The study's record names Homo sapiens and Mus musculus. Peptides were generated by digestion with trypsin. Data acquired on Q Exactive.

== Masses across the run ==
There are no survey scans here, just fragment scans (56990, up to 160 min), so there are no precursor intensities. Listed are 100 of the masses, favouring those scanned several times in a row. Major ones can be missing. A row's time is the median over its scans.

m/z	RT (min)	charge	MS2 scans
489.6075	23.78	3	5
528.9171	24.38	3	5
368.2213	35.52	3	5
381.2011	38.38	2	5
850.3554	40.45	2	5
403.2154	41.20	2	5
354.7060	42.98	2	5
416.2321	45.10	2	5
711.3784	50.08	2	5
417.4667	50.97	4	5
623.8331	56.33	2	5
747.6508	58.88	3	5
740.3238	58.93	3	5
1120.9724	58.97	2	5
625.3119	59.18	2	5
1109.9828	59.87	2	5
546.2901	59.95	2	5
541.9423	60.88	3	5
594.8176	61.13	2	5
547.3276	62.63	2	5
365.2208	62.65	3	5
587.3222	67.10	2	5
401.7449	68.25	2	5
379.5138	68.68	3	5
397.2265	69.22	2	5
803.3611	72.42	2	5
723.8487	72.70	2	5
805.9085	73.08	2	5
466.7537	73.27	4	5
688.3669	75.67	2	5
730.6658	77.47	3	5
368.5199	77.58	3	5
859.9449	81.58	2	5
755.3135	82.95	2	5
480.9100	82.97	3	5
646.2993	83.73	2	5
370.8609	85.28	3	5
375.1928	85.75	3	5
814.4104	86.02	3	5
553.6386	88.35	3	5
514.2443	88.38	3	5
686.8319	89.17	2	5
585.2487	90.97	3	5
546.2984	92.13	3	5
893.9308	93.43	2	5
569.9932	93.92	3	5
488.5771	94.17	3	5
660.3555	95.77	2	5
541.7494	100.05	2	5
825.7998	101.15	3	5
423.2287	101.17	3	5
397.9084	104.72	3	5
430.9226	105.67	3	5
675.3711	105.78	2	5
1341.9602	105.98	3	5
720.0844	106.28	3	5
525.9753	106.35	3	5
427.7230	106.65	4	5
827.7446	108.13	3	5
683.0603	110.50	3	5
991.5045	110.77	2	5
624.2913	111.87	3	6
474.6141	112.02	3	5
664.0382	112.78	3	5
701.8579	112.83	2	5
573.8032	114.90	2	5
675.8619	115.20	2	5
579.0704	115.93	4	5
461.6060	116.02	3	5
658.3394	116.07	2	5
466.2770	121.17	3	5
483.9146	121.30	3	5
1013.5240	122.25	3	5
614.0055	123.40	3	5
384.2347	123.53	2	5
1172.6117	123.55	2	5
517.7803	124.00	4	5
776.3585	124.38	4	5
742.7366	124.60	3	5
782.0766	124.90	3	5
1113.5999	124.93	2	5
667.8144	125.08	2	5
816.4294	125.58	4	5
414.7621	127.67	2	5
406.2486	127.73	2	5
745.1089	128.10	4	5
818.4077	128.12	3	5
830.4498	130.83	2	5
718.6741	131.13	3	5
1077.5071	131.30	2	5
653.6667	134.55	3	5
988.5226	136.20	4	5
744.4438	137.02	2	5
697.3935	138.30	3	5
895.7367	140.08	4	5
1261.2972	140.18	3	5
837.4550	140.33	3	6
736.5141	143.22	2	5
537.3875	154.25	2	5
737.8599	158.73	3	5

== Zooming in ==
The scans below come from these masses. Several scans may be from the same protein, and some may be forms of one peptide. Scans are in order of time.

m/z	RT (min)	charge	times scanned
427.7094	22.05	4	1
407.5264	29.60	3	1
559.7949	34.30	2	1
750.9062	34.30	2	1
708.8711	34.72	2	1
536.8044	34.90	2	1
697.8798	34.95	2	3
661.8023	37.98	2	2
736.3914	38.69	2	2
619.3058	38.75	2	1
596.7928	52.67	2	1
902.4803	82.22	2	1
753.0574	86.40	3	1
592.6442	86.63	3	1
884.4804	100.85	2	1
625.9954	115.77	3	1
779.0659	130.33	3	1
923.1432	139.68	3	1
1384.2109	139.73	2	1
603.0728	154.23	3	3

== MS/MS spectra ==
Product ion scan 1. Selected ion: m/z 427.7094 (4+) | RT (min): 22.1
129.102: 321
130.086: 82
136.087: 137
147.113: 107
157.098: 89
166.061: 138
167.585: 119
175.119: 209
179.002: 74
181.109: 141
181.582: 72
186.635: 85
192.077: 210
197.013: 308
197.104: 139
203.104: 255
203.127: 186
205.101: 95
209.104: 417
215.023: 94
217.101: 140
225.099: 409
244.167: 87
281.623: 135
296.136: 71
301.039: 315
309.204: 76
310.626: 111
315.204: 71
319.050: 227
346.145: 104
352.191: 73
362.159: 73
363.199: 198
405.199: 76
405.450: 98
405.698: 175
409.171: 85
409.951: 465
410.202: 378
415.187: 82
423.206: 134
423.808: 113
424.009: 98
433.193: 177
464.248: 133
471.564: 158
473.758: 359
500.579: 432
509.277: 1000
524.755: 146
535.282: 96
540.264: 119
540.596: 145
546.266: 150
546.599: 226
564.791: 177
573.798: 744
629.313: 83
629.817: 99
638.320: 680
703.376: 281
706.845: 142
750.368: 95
Interpretation: AHSHEEASRPAATSTR
Est. probability: 99%
Source protein: Signal-induced proliferation-associated protein 1 (SIPA1, Q96FS4)
Fragment assignments: 175.119 y1, 363.199 y3, 464.248 y4, 535.282 y5, 703.376 y7, 352.191 y7^2, 473.758 y9^2, 509.277 y10^2, 573.798 y11^2, 638.320 y12^2, 706.845 y13^2, 471.564 y13^3, 750.368 y14^2, 500.579 y14^3, 546.266 y15^3, 409.951 y15^4, 209.104 b2, 296.136 b3, 433.193 b4, 217.101 b4^2, 281.623 b5^2, 346.145 b6^2, 564.791 y11-18^2, 629.313 y12-18^2, 415.187 b4-18, 181.109 a2, 405.199 a4, 423.206 precursor-18^4, 197.104 internal HS-28, 225.099 internal HS, 362.159 internal HSH, 410.202 y15^4+i, 546.599 y15^3+i, 629.817 y12-18^2+i

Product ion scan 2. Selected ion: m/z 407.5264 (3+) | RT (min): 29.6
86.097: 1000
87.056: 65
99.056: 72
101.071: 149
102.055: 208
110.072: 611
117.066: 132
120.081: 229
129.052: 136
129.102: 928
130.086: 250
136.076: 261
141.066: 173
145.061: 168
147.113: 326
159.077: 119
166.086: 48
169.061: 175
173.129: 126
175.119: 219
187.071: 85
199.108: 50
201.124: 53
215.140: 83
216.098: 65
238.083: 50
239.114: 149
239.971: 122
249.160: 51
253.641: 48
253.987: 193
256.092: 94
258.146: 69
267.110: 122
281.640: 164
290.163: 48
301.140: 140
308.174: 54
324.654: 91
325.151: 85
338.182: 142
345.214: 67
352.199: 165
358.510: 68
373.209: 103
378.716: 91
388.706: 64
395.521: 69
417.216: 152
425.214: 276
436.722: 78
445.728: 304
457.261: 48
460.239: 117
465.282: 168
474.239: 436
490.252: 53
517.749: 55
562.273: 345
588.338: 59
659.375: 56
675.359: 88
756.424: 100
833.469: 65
Interpretation: EGSGGGTLHSYR
Est. probability: 99%
Source protein: Signal-induced proliferation-associated protein 1 (SIPA1, Q96FS4)
Fragment assignments: 175.119 y1, 338.182 y2, 425.214 y3, 562.273 y4, 281.640 y4^2, 675.359 y5, 388.706 y6^2, 417.216 y7^2, 445.728 y8^2, 474.239 y9^2, 187.071 b2, 436.722 y8-18^2, 169.061 b2-18, 256.092 b3-18, 102.055 a1, 159.077 a2, 117.066 internal GS-28, 145.061 internal GS, 215.140 internal TL, 216.098 internal GGT, 86.097 immonium L/I, 110.072 immonium H, 136.076 immonium Y
Further peaks fit a co-eluting peptide: HTIIPAKSPEK/3 at m/z 407.57, with 147.113 y1, 239.114 b2, 352.199 b3, 373.209 y3, 460.239 y4, 465.282 b4, 588.338 y5, 659.375 y6, 756.424 y7

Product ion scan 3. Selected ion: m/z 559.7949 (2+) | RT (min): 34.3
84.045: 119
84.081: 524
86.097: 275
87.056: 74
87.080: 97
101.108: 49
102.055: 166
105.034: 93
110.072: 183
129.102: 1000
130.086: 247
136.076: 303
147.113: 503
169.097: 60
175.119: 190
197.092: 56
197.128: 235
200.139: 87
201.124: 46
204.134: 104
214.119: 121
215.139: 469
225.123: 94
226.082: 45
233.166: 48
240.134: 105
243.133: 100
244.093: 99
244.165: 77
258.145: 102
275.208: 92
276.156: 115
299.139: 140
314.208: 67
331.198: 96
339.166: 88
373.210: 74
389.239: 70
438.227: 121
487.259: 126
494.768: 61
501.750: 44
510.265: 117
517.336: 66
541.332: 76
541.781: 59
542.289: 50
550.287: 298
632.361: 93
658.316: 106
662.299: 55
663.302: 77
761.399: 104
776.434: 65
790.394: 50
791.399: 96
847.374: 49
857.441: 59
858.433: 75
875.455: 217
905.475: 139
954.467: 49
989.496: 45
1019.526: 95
Interpretation: ELNEDKLEK as its M+1 isotope
Est. probability: 90%
Lower-ranked matches: VNEEQMIKK, probability 5%
Another sequence also explains some of the peaks.
Fragment assignments (best match): 147.113 y1, 276.156 y2, 389.239 y3, 517.336 y4, 632.361 y5, 761.399 y6, 875.455 y7, 438.227 y7^2, 494.768 y8^2, 243.133 b2, 129.102 y1-18, 130.086 y1-17, 258.145 y2-18, 857.441 y7-18, 225.123 b2-18, 339.166 b3-18, 102.055 a1, 215.139 a2, 550.287 precursor-18^2, 84.045 immonium E-18, 84.081 immonium K-17, 86.097 immonium L/I, 87.056 immonium N, 101.108 immonium K

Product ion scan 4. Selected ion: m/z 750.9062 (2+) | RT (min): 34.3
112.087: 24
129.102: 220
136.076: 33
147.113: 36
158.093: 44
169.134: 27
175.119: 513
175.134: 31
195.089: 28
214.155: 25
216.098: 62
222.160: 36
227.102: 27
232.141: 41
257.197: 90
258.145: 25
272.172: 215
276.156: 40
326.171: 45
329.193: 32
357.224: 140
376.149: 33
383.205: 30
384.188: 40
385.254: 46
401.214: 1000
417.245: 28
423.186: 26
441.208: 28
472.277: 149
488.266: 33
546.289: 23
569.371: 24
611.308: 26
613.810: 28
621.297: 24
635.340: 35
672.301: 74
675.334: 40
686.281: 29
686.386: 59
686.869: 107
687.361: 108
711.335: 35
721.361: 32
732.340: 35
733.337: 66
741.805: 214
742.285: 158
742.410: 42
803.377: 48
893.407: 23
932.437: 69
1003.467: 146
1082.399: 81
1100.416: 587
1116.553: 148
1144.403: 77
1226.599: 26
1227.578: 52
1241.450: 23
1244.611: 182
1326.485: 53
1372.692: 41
Interpretation: KKQLAEQEELER
Est. probability: 99%
Source protein: Switch-associated protein 70 (SWAP70, Q9UH65)
Fragment assignments: 175.119 y1, 417.245 y3, 546.289 y4, 675.334 y5, 803.377 y6, 932.437 y7, 1003.467 y8, 1116.553 y9, 1244.611 y10, 1372.692 y11, 686.869 y11^2, 257.197 b2, 385.254 b3, 569.371 b5, 158.093 y1-17, 1226.599 y10-18, 1227.578 y10-17, 613.810 y10-18^2, 112.087 immonium R-17

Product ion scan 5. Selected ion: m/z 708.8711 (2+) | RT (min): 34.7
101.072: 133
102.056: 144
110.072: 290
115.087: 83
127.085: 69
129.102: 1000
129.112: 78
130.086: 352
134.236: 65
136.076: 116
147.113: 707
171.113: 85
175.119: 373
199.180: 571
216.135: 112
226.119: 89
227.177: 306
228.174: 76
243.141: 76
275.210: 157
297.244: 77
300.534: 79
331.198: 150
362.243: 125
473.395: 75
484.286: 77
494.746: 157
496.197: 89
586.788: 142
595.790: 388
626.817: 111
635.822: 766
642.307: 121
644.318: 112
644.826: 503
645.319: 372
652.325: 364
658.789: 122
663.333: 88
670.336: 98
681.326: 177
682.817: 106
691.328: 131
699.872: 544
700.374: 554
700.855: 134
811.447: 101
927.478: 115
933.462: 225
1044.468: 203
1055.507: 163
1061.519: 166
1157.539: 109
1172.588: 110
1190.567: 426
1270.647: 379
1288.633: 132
Interpretation: LLEQYKEESKK with a sodium ion in place of a proton (+21.982 Da); the site is not settled
Est. probability: 90%
Source protein: Heterogeneous nuclear ribonucleoprotein U (HNRNPU, Q00839)
Fragment assignments: 147.113 y1, 275.210 y2, 362.243 y3, 642.307 y5, 933.462 y7, 1061.519 y8, 1190.567 y9, 595.790 y9^2, 652.325 y10^2, 227.177 b2, 484.286 b4, 1055.507 b8, 1270.647 b10, 635.822 b10^2, 129.102 y1-18, 130.086 y1-17, 586.788 y9-18^2, 626.817 b10-18^2, 199.180 a2, 699.872 precursor-18^2, 216.135 internal SK, 101.072 immonium Q, 102.056 immonium E, 136.076 immonium Y, 700.374 precursor-18^2+i

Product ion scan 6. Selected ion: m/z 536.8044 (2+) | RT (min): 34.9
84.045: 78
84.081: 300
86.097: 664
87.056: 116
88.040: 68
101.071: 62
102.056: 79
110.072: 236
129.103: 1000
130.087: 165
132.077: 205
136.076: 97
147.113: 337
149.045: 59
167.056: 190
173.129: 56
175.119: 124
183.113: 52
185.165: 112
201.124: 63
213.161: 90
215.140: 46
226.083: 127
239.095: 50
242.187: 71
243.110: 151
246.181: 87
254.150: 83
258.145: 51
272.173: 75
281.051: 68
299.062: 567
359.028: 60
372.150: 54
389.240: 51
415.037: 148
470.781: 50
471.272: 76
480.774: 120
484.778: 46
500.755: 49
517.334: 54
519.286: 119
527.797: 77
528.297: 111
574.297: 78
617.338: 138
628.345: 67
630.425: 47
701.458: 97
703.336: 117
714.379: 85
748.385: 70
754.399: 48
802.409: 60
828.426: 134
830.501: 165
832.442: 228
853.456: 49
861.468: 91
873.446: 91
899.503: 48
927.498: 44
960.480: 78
Interpretation: NQEAIKLEK
Est. probability: 99%
Source protein: Centrosomal protein of 152 kDa (CEP152, O94986)
Fragment assignments: 147.113 y1, 389.240 y3, 517.334 y4, 630.425 y5, 701.458 y6, 830.501 y7, 243.110 b2, 372.150 b3, 129.103 y1-18, 130.087 y1-17, 258.145 y2-18, 470.781 y8-18^2, 471.272 y8-17^2, 226.083 b2-17, 87.056 a1, 527.797 precursor-18^2, 528.297 precursor-17^2, 84.045 immonium E-18, 84.081 immonium K-17, 86.097 immonium L/I, 101.071 immonium Q, 102.056 immonium E
Further peaks fit a co-eluting peptide: ISAVESQPSR/2 at m/z 537.28, with 175.119 y1, 201.124 b2, 574.297 y5, 703.336 y6, 802.409 y7, 873.446 y8, 960.480 y9

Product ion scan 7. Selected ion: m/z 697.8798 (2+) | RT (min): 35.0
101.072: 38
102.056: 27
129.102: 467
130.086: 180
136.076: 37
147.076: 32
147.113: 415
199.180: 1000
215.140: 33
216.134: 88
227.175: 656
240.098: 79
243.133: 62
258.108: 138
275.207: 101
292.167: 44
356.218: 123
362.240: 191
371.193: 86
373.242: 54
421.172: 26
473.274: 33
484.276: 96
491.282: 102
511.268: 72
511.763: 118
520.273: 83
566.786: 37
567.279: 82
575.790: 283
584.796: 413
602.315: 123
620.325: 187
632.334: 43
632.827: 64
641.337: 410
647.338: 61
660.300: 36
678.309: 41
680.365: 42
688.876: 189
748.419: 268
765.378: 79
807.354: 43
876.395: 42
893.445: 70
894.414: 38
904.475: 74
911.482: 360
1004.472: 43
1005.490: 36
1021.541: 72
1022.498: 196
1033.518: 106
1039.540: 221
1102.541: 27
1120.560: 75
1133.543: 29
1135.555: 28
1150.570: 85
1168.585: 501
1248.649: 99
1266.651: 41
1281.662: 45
Against scan 5, this peptide measures about 21.98 Da lighter. The peaks in common include that scan's b2, b4, y1, y2 and y3. Shifted by that mass: that scan's b8 to 1033.518, b10 to 1248.649, y5 to 620.325, y7 to 911.482, y8 to 1039.540.
Interpretation: LLEQYKEESKK
Est. probability: 99%
Source protein: Heterogeneous nuclear ribonucleoprotein U (HNRNPU, Q00839)
Fragment assignments: 147.113 y1, 275.207 y2, 362.240 y3, 491.282 y4, 620.325 y5, 748.419 y6, 911.482 y7, 1039.540 y8, 520.273 y8^2, 1168.585 y9, 584.796 y9^2, 1281.662 y10, 641.337 y10^2, 227.175 b2, 356.218 b3, 484.276 b4, 647.338 b5, 904.475 b7, 1033.518 b8, 1120.560 b9, 1248.649 b10, 129.102 y1-18, 130.086 y1-17, 473.274 y4-18, 602.315 y5-18, 511.268 y8-18^2, 511.763 y8-17^2, 1150.570 y9-18, 575.790 y9-18^2, 632.334 y10-18^2, 632.827 y10-17^2, 1102.541 b9-18, 199.180 a2, 688.876 precursor-18^2, 215.140 internal LE-28, 216.134 internal SK, 240.098 internal EQ-18, 243.133 internal LE, 258.108 internal EQ, 292.167 internal YK, 371.193 internal LEQ, 421.172 internal EQY, 101.072 immonium Q, 102.056 immonium E, 136.076 immonium Y

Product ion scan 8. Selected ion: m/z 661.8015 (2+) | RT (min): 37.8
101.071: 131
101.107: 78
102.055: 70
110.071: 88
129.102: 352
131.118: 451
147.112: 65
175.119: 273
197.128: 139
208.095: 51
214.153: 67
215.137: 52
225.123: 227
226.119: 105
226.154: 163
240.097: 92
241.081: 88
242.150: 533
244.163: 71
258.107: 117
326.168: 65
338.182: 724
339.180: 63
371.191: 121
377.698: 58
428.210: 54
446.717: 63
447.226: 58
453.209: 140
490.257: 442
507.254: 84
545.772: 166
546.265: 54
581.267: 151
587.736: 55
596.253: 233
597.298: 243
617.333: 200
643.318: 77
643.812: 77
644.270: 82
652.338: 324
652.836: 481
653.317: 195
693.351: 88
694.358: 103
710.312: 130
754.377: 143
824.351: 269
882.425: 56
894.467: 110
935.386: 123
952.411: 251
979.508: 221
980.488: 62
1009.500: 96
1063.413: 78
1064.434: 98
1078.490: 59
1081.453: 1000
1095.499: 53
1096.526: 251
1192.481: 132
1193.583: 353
Interpretation: IQEQNEQDYR
Est. probability: 99%
Source protein: Centrosomal protein of 152 kDa (CEP152, O94986)
Fragment assignments: 175.119 y1, 338.182 y2, 453.209 y3, 581.267 y4, 710.312 y5, 824.351 y6, 952.411 y7, 1081.453 y8, 242.150 b2, 371.191 b3, 935.386 y7-17, 1064.434 y8-17, 1192.481 y9-17, 596.253 y9-18^2, 225.123 b2-17, 214.153 a2, 240.097 internal QE-18, 258.107 internal QE, 101.071 immonium Q, 102.055 immonium E

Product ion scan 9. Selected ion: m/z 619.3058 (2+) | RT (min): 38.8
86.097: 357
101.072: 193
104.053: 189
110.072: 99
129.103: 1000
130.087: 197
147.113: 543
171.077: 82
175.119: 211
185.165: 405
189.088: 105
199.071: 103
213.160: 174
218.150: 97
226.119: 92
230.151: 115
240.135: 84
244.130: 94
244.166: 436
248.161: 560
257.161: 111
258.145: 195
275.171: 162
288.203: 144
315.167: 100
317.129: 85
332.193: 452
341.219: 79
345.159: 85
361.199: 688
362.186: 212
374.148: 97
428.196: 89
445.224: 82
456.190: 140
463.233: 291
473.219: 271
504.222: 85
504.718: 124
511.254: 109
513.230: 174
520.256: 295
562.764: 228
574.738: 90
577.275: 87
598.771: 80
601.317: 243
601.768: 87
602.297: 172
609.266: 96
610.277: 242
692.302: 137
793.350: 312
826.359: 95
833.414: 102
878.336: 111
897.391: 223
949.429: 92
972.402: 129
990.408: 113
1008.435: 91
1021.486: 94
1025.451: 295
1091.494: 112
Interpretation: IVQAEGEAEAAK, carrying a sodium ion in place of a proton (+21.982 Da) at an undetermined site
Est. probability: 90%
Source protein: Prohibitin-2 (PHB2, Q99623)
Fragment assignments: 147.113 y1, 218.150 y2, 511.254 y5, 826.359 y8, 897.391 y9, 1025.451 y10, 513.230 y10^2, 562.764 y11^2, 213.160 b2, 341.219 b3, 949.429 b9, 1091.494 b11, 129.103 y1-18, 130.087 y1-17, 1008.435 y10-17, 504.222 y10-18^2, 504.718 y10-17^2, 185.165 a2, 86.097 immonium L/I, 101.072 immonium Q

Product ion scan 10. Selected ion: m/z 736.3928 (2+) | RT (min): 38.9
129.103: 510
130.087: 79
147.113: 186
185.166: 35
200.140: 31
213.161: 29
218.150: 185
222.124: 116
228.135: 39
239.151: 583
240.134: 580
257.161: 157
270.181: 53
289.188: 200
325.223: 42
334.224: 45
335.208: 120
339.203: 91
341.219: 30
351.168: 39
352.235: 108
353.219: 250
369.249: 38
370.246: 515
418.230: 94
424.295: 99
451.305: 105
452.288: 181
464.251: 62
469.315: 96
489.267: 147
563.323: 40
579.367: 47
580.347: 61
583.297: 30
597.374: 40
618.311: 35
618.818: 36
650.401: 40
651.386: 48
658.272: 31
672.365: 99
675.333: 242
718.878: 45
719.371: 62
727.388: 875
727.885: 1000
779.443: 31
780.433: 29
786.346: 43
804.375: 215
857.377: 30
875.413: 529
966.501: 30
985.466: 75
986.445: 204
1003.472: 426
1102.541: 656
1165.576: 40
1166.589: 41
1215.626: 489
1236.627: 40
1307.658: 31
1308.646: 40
Interpretation: QKIVQAEGEAEAAK
Est. probability: 99%
Source protein: Prohibitin-2 (PHB2, Q99623)
Fragment assignments: 147.113 y1, 218.150 y2, 289.188 y3, 418.230 y4, 489.267 y5, 618.311 y6, 675.333 y7, 804.375 y8, 875.413 y9, 1003.472 y10, 1102.541 y11, 1215.626 y12, 672.365 y13^2, 257.161 b2, 370.246 b3, 469.315 b4, 597.374 b5, 129.103 y1-18, 130.087 y1-17, 200.140 y2-18, 985.466 y10-18, 986.445 y10-17, 239.151 b2-18, 240.134 b2-17, 352.235 b3-18, 353.219 b3-17, 451.305 b4-18, 452.288 b4-17, 579.367 b5-18, 580.347 b5-17, 650.401 b6-18, 651.386 b6-17, 779.443 b7-18, 780.433 b7-17, 583.297 b11-18^2, 1236.627 b12-18, 618.818 b12-18^2, 1307.658 b13-18, 1308.646 b13-17, 727.388 precursor-18^2, 727.885 precursor-17^2, 185.166 internal IV-28, 213.161 internal IV, 228.135 internal VQ, 341.219 internal IVQ

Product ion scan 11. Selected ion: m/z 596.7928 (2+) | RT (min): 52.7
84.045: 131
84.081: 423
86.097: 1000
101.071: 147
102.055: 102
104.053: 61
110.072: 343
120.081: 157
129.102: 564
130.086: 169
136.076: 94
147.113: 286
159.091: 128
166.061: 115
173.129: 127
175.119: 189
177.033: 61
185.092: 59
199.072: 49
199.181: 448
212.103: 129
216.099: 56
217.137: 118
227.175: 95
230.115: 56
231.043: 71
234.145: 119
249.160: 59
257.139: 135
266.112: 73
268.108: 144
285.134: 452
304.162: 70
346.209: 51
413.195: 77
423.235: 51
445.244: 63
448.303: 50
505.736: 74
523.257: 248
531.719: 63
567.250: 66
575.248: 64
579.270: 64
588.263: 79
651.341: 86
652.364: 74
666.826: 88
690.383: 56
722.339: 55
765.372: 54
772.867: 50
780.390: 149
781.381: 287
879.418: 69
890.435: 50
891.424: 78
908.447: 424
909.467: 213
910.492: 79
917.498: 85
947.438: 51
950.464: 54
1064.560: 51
Interpretation: FHQEVETFR
Est. probability: 99%
Source protein: Islet cell autoantigen 1 (ICA1, Q05084)
Fragment assignments: 175.119 y1, 423.235 y3, 651.341 y5, 780.390 y6, 908.447 y7, 523.257 y8^2, 285.134 b2, 413.195 b3, 890.435 y7-18, 891.424 y7-17, 257.139 a2, 84.045 immonium E-18, 101.071 immonium Q, 102.055 immonium E, 110.072 immonium H, 120.081 immonium F

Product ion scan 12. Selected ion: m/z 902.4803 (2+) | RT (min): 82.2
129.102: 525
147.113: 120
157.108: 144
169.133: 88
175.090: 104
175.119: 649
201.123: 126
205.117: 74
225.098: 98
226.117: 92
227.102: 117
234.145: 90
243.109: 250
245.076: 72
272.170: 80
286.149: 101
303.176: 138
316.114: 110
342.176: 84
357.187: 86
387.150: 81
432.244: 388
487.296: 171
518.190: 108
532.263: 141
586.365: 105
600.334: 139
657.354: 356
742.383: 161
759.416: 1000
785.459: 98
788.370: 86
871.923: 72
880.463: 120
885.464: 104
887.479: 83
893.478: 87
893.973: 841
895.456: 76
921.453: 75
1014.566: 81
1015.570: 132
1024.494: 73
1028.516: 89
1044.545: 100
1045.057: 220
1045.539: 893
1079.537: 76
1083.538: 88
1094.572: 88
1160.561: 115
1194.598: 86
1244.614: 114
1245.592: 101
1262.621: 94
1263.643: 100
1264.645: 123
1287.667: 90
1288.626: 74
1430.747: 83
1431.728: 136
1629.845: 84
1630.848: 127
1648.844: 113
Interpretation: RNFILDQTNVSAAAQR
Est. probability: 90%
Source protein: Heterogeneous nuclear ribonucleoprotein U (HNRNPU, Q00839)
Fragment assignments: 175.119 y1, 303.176 y2, 1045.539 y10, 1160.561 y11, 759.416 b6, 887.479 b7, 1430.747 b13, 1629.845 b15, 157.108 y1-18, 286.149 y2-17, 357.187 y3-17, 1028.516 y10-17, 1630.848 y15-17, 742.383 b6-17, 893.478 precursor-18^2, 893.973 precursor-17^2, 342.176 internal AAAQ

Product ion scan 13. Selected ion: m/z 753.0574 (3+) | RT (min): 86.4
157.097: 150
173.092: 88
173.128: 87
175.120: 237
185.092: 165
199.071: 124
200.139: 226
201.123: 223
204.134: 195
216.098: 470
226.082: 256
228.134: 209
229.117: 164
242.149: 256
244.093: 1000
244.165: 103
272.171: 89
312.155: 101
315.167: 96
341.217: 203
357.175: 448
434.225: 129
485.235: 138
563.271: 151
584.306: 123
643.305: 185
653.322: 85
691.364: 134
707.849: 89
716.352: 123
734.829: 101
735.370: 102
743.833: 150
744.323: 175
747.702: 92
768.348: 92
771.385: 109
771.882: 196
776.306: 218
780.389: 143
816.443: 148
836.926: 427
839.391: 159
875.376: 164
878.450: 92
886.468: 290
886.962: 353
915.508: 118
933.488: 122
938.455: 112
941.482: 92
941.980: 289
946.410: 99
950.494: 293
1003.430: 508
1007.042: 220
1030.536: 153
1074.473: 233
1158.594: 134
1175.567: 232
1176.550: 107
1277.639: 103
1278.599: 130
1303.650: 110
Interpretation: NEIQVLQQQNQELKETEGK as its M+1 isotope
Est. probability: 99%
Source protein: Centrosomal protein of 152 kDa (CEP152, O94986)
Fragment assignments: 204.134 y2, 434.225 y4, 563.271 y5, 691.364 y6, 933.488 y8, 1303.650 y11, 716.352 y12^2, 780.389 y13^2, 836.926 y14^2, 886.468 y15^2, 950.494 y16^2, 1007.042 y17^2, 244.093 b2, 357.175 b3, 485.235 b4, 584.306 b5, 315.167 y3-18, 707.849 y12-17^2, 771.385 y13-18^2, 771.882 y13-17^2, 941.482 y16-18^2, 941.980 y16-17^2, 226.082 b2-18, 216.098 a2, 200.139 internal QV-28, 228.134 internal QV, 242.149 internal IQ, 341.217 internal IQV, 886.962 y15^2+i

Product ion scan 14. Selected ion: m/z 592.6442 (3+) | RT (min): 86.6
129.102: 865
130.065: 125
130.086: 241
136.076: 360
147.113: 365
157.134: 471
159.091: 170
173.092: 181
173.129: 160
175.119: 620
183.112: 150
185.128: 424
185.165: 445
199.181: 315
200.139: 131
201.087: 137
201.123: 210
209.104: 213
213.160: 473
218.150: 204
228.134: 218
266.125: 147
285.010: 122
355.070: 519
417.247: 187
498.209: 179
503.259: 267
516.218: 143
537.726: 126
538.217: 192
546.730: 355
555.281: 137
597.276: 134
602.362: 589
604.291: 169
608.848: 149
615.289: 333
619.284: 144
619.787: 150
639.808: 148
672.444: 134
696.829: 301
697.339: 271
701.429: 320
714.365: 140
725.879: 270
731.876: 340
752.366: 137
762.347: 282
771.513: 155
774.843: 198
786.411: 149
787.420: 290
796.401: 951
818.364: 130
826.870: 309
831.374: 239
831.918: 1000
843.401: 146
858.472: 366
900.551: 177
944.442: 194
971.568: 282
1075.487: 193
Interpretation: LAEMDRDLMVGKLER
Est. probability: 99%
Source protein: Protein LZIC (LZIC, Q8WZA0)
Fragment assignments: 175.119 y1, 417.247 y3, 602.362 y5, 701.429 y6, 608.848 y10^2, 731.876 y12^2, 796.401 y13^2, 831.918 y14^2, 185.128 b2, 831.374 b7, 944.442 b8, 1075.487 b9, 157.134 a2

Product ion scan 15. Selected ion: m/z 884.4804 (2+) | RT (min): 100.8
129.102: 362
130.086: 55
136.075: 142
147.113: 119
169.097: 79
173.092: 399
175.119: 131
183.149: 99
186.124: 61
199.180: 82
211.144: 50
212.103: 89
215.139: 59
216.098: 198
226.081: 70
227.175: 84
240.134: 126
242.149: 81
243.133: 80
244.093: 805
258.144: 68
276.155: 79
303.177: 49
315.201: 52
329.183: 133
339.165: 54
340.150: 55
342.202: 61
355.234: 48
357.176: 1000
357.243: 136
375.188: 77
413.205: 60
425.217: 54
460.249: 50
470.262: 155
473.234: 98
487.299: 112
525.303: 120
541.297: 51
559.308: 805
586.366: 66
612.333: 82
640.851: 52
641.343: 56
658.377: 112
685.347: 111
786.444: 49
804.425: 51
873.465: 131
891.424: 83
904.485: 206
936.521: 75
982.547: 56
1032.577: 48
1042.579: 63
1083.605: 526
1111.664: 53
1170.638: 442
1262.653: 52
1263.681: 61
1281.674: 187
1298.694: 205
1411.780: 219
Interpretation: NEIIQSPISQVPSVEK
Est. probability: 99%
Source protein: Zinc finger FYVE domain-containing protein 16 (ZFYVE16, Q7Z3T8)
Fragment assignments: 147.113 y1, 276.155 y2, 559.308 y5, 658.377 y6, 873.465 y8, 1083.605 y10, 1170.638 y11, 1298.694 y12, 1411.780 y13, 244.093 b2, 357.176 b3, 470.262 b4, 685.347 b6, 129.102 y1-18, 130.086 y1-17, 258.144 y2-18, 541.297 y5-18, 1281.674 y12-17, 640.851 y12-18^2, 226.081 b2-18, 339.165 b3-18, 340.150 b3-17, 216.098 a2, 329.183 a3, 183.149 internal PI-28, 199.180 internal II-28, 211.144 internal PI, 215.139 internal EI-28, 227.175 internal II, 242.149 internal IQ, 243.133 internal EI, 355.234 internal IIQ, 413.205 internal PSVE, 525.303 internal PISQV

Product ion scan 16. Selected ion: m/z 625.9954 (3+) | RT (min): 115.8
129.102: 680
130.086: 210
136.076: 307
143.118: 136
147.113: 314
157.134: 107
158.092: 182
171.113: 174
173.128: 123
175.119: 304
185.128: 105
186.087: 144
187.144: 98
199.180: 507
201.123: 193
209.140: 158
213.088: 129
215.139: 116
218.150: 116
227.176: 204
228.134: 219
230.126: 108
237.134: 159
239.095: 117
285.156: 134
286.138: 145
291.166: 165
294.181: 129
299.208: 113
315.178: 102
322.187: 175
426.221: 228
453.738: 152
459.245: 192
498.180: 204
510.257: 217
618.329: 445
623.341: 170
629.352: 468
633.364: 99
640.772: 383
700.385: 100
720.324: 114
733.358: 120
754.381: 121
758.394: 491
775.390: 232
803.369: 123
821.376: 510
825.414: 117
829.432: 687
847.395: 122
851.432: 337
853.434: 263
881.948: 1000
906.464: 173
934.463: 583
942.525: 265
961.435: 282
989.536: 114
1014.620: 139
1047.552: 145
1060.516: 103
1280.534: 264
Interpretation: IGGVQQDTILAEGLHFR and a sodium ion in place of a proton (+21.982 Da), position not fixed by the fragments
Est. probability: 90%
Source protein: Prohibitin-2 (PHB2, Q99623)
Fragment assignments: 175.119 y1, 322.187 y2, 459.245 y3, 230.126 y3^2, 629.352 y5, 315.178 y5^2, 758.394 y6, 829.432 y7, 775.390 y13^2, 853.434 y15^2, 881.948 y16^2, 171.113 b2, 228.134 b3, 720.324 b7, 821.376 b8, 934.463 b9, 1047.552 b10, 851.432 b16^2, 158.092 y1-17, 803.369 b8-18, 143.118 a2, 906.464 a9, 157.134 internal LA-28, 185.128 internal LA, 187.144 internal TI-28, 199.180 internal IL-28, 215.139 internal TI, 227.176 internal IL, 285.156 internal GVQ

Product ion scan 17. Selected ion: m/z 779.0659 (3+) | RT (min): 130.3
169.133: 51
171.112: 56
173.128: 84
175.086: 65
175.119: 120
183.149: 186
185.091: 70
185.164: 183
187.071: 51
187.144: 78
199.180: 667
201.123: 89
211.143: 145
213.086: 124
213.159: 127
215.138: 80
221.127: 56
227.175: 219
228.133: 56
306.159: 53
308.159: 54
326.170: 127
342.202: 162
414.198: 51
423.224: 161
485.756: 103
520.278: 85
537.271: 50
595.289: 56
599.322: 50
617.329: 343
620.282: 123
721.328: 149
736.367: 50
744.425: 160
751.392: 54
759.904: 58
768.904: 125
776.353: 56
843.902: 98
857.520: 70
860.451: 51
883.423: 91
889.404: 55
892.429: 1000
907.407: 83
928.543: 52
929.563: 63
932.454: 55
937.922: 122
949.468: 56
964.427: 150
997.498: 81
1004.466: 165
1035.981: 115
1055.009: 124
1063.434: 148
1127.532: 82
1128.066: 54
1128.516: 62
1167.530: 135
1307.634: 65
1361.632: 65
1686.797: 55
Interpretation: IIDPLPPIDHSEIDYPPFEK
Est. probability: 90%
Source protein: ATP-dependent RNA helicase DDX42 (DDX42, Q86XP3)
Fragment assignments: 423.224 y3, 520.278 y4, 617.329 y5, 1361.632 y11, 1686.797 y14, 843.902 y14^2, 892.429 y15^2, 997.498 y17^2, 1055.009 y18^2, 227.175 b2, 342.202 b3, 599.322 y5-18, 883.423 y15-18^2, 199.180 a2, 183.149 internal PL-28, 185.091 internal DP-28, 211.143 internal PL, 213.086 internal DP, 326.170 internal IDP

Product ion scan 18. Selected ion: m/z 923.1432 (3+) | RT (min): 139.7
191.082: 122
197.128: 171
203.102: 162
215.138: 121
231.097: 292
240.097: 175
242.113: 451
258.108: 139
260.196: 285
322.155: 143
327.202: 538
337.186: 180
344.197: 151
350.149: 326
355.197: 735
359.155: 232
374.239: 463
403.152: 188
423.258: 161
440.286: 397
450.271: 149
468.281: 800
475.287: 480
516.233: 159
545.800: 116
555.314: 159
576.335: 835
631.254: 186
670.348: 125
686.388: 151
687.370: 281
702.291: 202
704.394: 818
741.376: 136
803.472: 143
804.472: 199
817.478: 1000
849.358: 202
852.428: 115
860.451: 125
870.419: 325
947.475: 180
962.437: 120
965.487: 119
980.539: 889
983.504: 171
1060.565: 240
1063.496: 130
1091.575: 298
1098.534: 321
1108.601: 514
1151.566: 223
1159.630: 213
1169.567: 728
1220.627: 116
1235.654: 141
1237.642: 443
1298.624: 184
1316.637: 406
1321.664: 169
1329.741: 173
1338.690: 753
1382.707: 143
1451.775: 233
Interpretation: SGPLISDAELDAFLTEQYLQTTNIK
Est. probability: 99%
Source protein: Zinc finger FYVE domain-containing protein 16 (ZFYVE16, Q7Z3T8)
Fragment assignments: 260.196 y2, 374.239 y3, 475.287 y4, 576.335 y5, 704.394 y6, 817.478 y7, 980.539 y8, 1108.601 y9, 1237.642 y10, 1338.690 y11, 1451.775 y12, 242.113 b3, 355.197 b4, 468.281 b5, 555.314 b6, 741.376 b8, 870.419 b9, 983.504 b10, 1098.534 b11, 1169.567 b12, 1316.637 b13, 686.388 y6-18, 687.370 y6-17, 1091.575 y9-17, 545.800 y9-18^2, 1321.664 y11-17, 337.186 b4-18, 450.271 b5-18, 965.487 b10-18, 1151.566 b12-18, 1298.624 b13-18, 327.202 a4, 440.286 a5, 197.128 internal LT-18, 203.102 internal TT, 215.138 internal LT, 231.097 internal TE, 240.097 internal EQ-18, 258.108 internal EQ, 359.155 internal TEQ

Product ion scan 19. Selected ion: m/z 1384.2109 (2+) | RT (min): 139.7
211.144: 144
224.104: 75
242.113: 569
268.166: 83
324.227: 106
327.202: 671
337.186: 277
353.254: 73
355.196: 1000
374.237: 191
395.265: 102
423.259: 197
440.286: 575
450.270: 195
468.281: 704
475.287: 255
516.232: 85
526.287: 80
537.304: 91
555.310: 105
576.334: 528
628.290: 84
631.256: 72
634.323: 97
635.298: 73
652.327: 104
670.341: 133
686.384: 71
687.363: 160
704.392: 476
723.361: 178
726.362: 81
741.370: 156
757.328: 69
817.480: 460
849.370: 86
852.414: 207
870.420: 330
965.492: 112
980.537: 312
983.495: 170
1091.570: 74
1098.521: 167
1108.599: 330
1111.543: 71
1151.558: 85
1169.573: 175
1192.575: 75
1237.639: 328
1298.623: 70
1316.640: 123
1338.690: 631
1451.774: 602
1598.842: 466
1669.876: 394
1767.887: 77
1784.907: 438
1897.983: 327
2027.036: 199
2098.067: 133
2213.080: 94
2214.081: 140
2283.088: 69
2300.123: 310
Same neutral mass as scan 18, at another charge and at about the same time. Recurring here: that scan's y5, y6, y7, y8, y9, y10, y11 and y12.
Interpretation: SGPLISDAELDAFLTEQYLQTTNIK
Est. probability: 99%
Source protein: Zinc finger FYVE domain-containing protein 16 (ZFYVE16, Q7Z3T8)
Fragment assignments: 374.237 y3, 475.287 y4, 576.334 y5, 704.392 y6, 817.480 y7, 980.537 y8, 1108.599 y9, 1237.639 y10, 1338.690 y11, 1451.774 y12, 1598.842 y13, 1669.876 y14, 1784.907 y15, 1897.983 y16, 2027.036 y17, 2098.067 y18, 2213.080 y19, 2300.123 y20, 242.113 b3, 355.196 b4, 468.281 b5, 555.310 b6, 670.341 b7, 741.370 b8, 870.420 b9, 983.495 b10, 1098.521 b11, 1169.573 b12, 1316.640 b13, 686.384 y6-18, 687.363 y6-17, 1091.570 y9-17, 1767.887 y15-17, 2283.088 y20-17, 224.104 b3-18, 337.186 b4-18, 450.270 b5-18, 537.304 b6-18, 652.327 b7-18, 723.361 b8-18, 852.414 b9-18, 965.492 b10-18, 1151.558 b12-18, 1298.623 b13-18, 327.202 a4, 440.286 a5, 211.144 internal PL, 268.166 internal GPL, 324.227 internal PLI, 526.287 internal PLISD, 2214.081 y19+i

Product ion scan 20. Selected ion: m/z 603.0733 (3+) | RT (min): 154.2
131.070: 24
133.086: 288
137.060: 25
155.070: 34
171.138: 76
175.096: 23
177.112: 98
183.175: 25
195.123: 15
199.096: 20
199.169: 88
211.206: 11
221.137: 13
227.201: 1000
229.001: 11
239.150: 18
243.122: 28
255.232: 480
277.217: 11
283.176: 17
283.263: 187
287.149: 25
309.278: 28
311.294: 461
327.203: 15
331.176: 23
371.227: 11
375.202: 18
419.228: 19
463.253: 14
Interpretation: no reliable match

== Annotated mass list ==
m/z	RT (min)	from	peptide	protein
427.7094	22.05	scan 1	AHSHEEASRPAATSTR	SIPA1
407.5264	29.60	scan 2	EGSGGGTLHSYR	SIPA1
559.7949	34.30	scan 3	ELNEDKLEK as its M+1 isotope	-
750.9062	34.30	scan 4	KKQLAEQEELER	SWAP70
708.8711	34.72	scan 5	LLEQYKEESKK + a sodium ion in place of a proton (+21.982 Da) (site open)	HNRNPU
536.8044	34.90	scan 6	NQEAIKLEK	CEP152
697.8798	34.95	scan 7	LLEQYKEESKK	HNRNPU
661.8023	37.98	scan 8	IQEQNEQDYR	CEP152
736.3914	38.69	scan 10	QKIVQAEGEAEAAK	PHB2
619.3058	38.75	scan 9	IVQAEGEAEAAK and a sodium ion in place of a proton (+21.982 Da), position not fixed by the fragments	PHB2
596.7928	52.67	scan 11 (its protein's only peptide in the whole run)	FHQEVETFR	ICA1 (rests on one peptide)
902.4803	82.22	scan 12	RNFILDQTNVSAAAQR	HNRNPU
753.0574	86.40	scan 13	NEIQVLQQQNQELKETEGK as its M+1 isotope	CEP152
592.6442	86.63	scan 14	LAEMDRDLMVGKLER	LZIC
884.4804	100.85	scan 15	NEIIQSPISQVPSVEK	ZFYVE16
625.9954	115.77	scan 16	IGGVQQDTILAEGLHFR plus a sodium ion in place of a proton (+21.982 Da), site not determined	PHB2
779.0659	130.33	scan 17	IIDPLPPIDHSEIDYPPFEK	DDX42
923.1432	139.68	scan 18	SGPLISDAELDAFLTEQYLQTTNIK	ZFYVE16
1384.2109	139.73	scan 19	SGPLISDAELDAFLTEQYLQTTNIK	ZFYVE16
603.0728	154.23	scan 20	unknown	-

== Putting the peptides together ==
- Scans 1 and 2: 2 peptides of Signal-induced proliferation-associated protein 1 (SIPA1, Q96FS4). These scans cover residues 72-87 and 251-262 of its 1042 residues.
- Scans 5, 7 and 12: 2 peptides of Heterogeneous nuclear ribonucleoprotein U (HNRNPU, Q00839). These scans cover residues 575-590 and 665-675 of its 825 residues.
- Scans 6, 8 and 13: 3 peptides of Centrosomal protein of 152 kDa (CEP152, O94986). These scans cover residues 408-416, 626-644 and 971-980 of its 1710 residues.
- Scans 9, 10 and 16: 3 peptides of Prohibitin-2 (PHB2, Q99623). These scans cover residues 55-71 and 223-236 of its 299 residues.
- Scans 15, 18 and 19: 2 peptides of Zinc finger FYVE domain-containing protein 16 (ZFYVE16, Q7Z3T8). These scans cover residues 524-548 and 934-949 of its 1539 residues.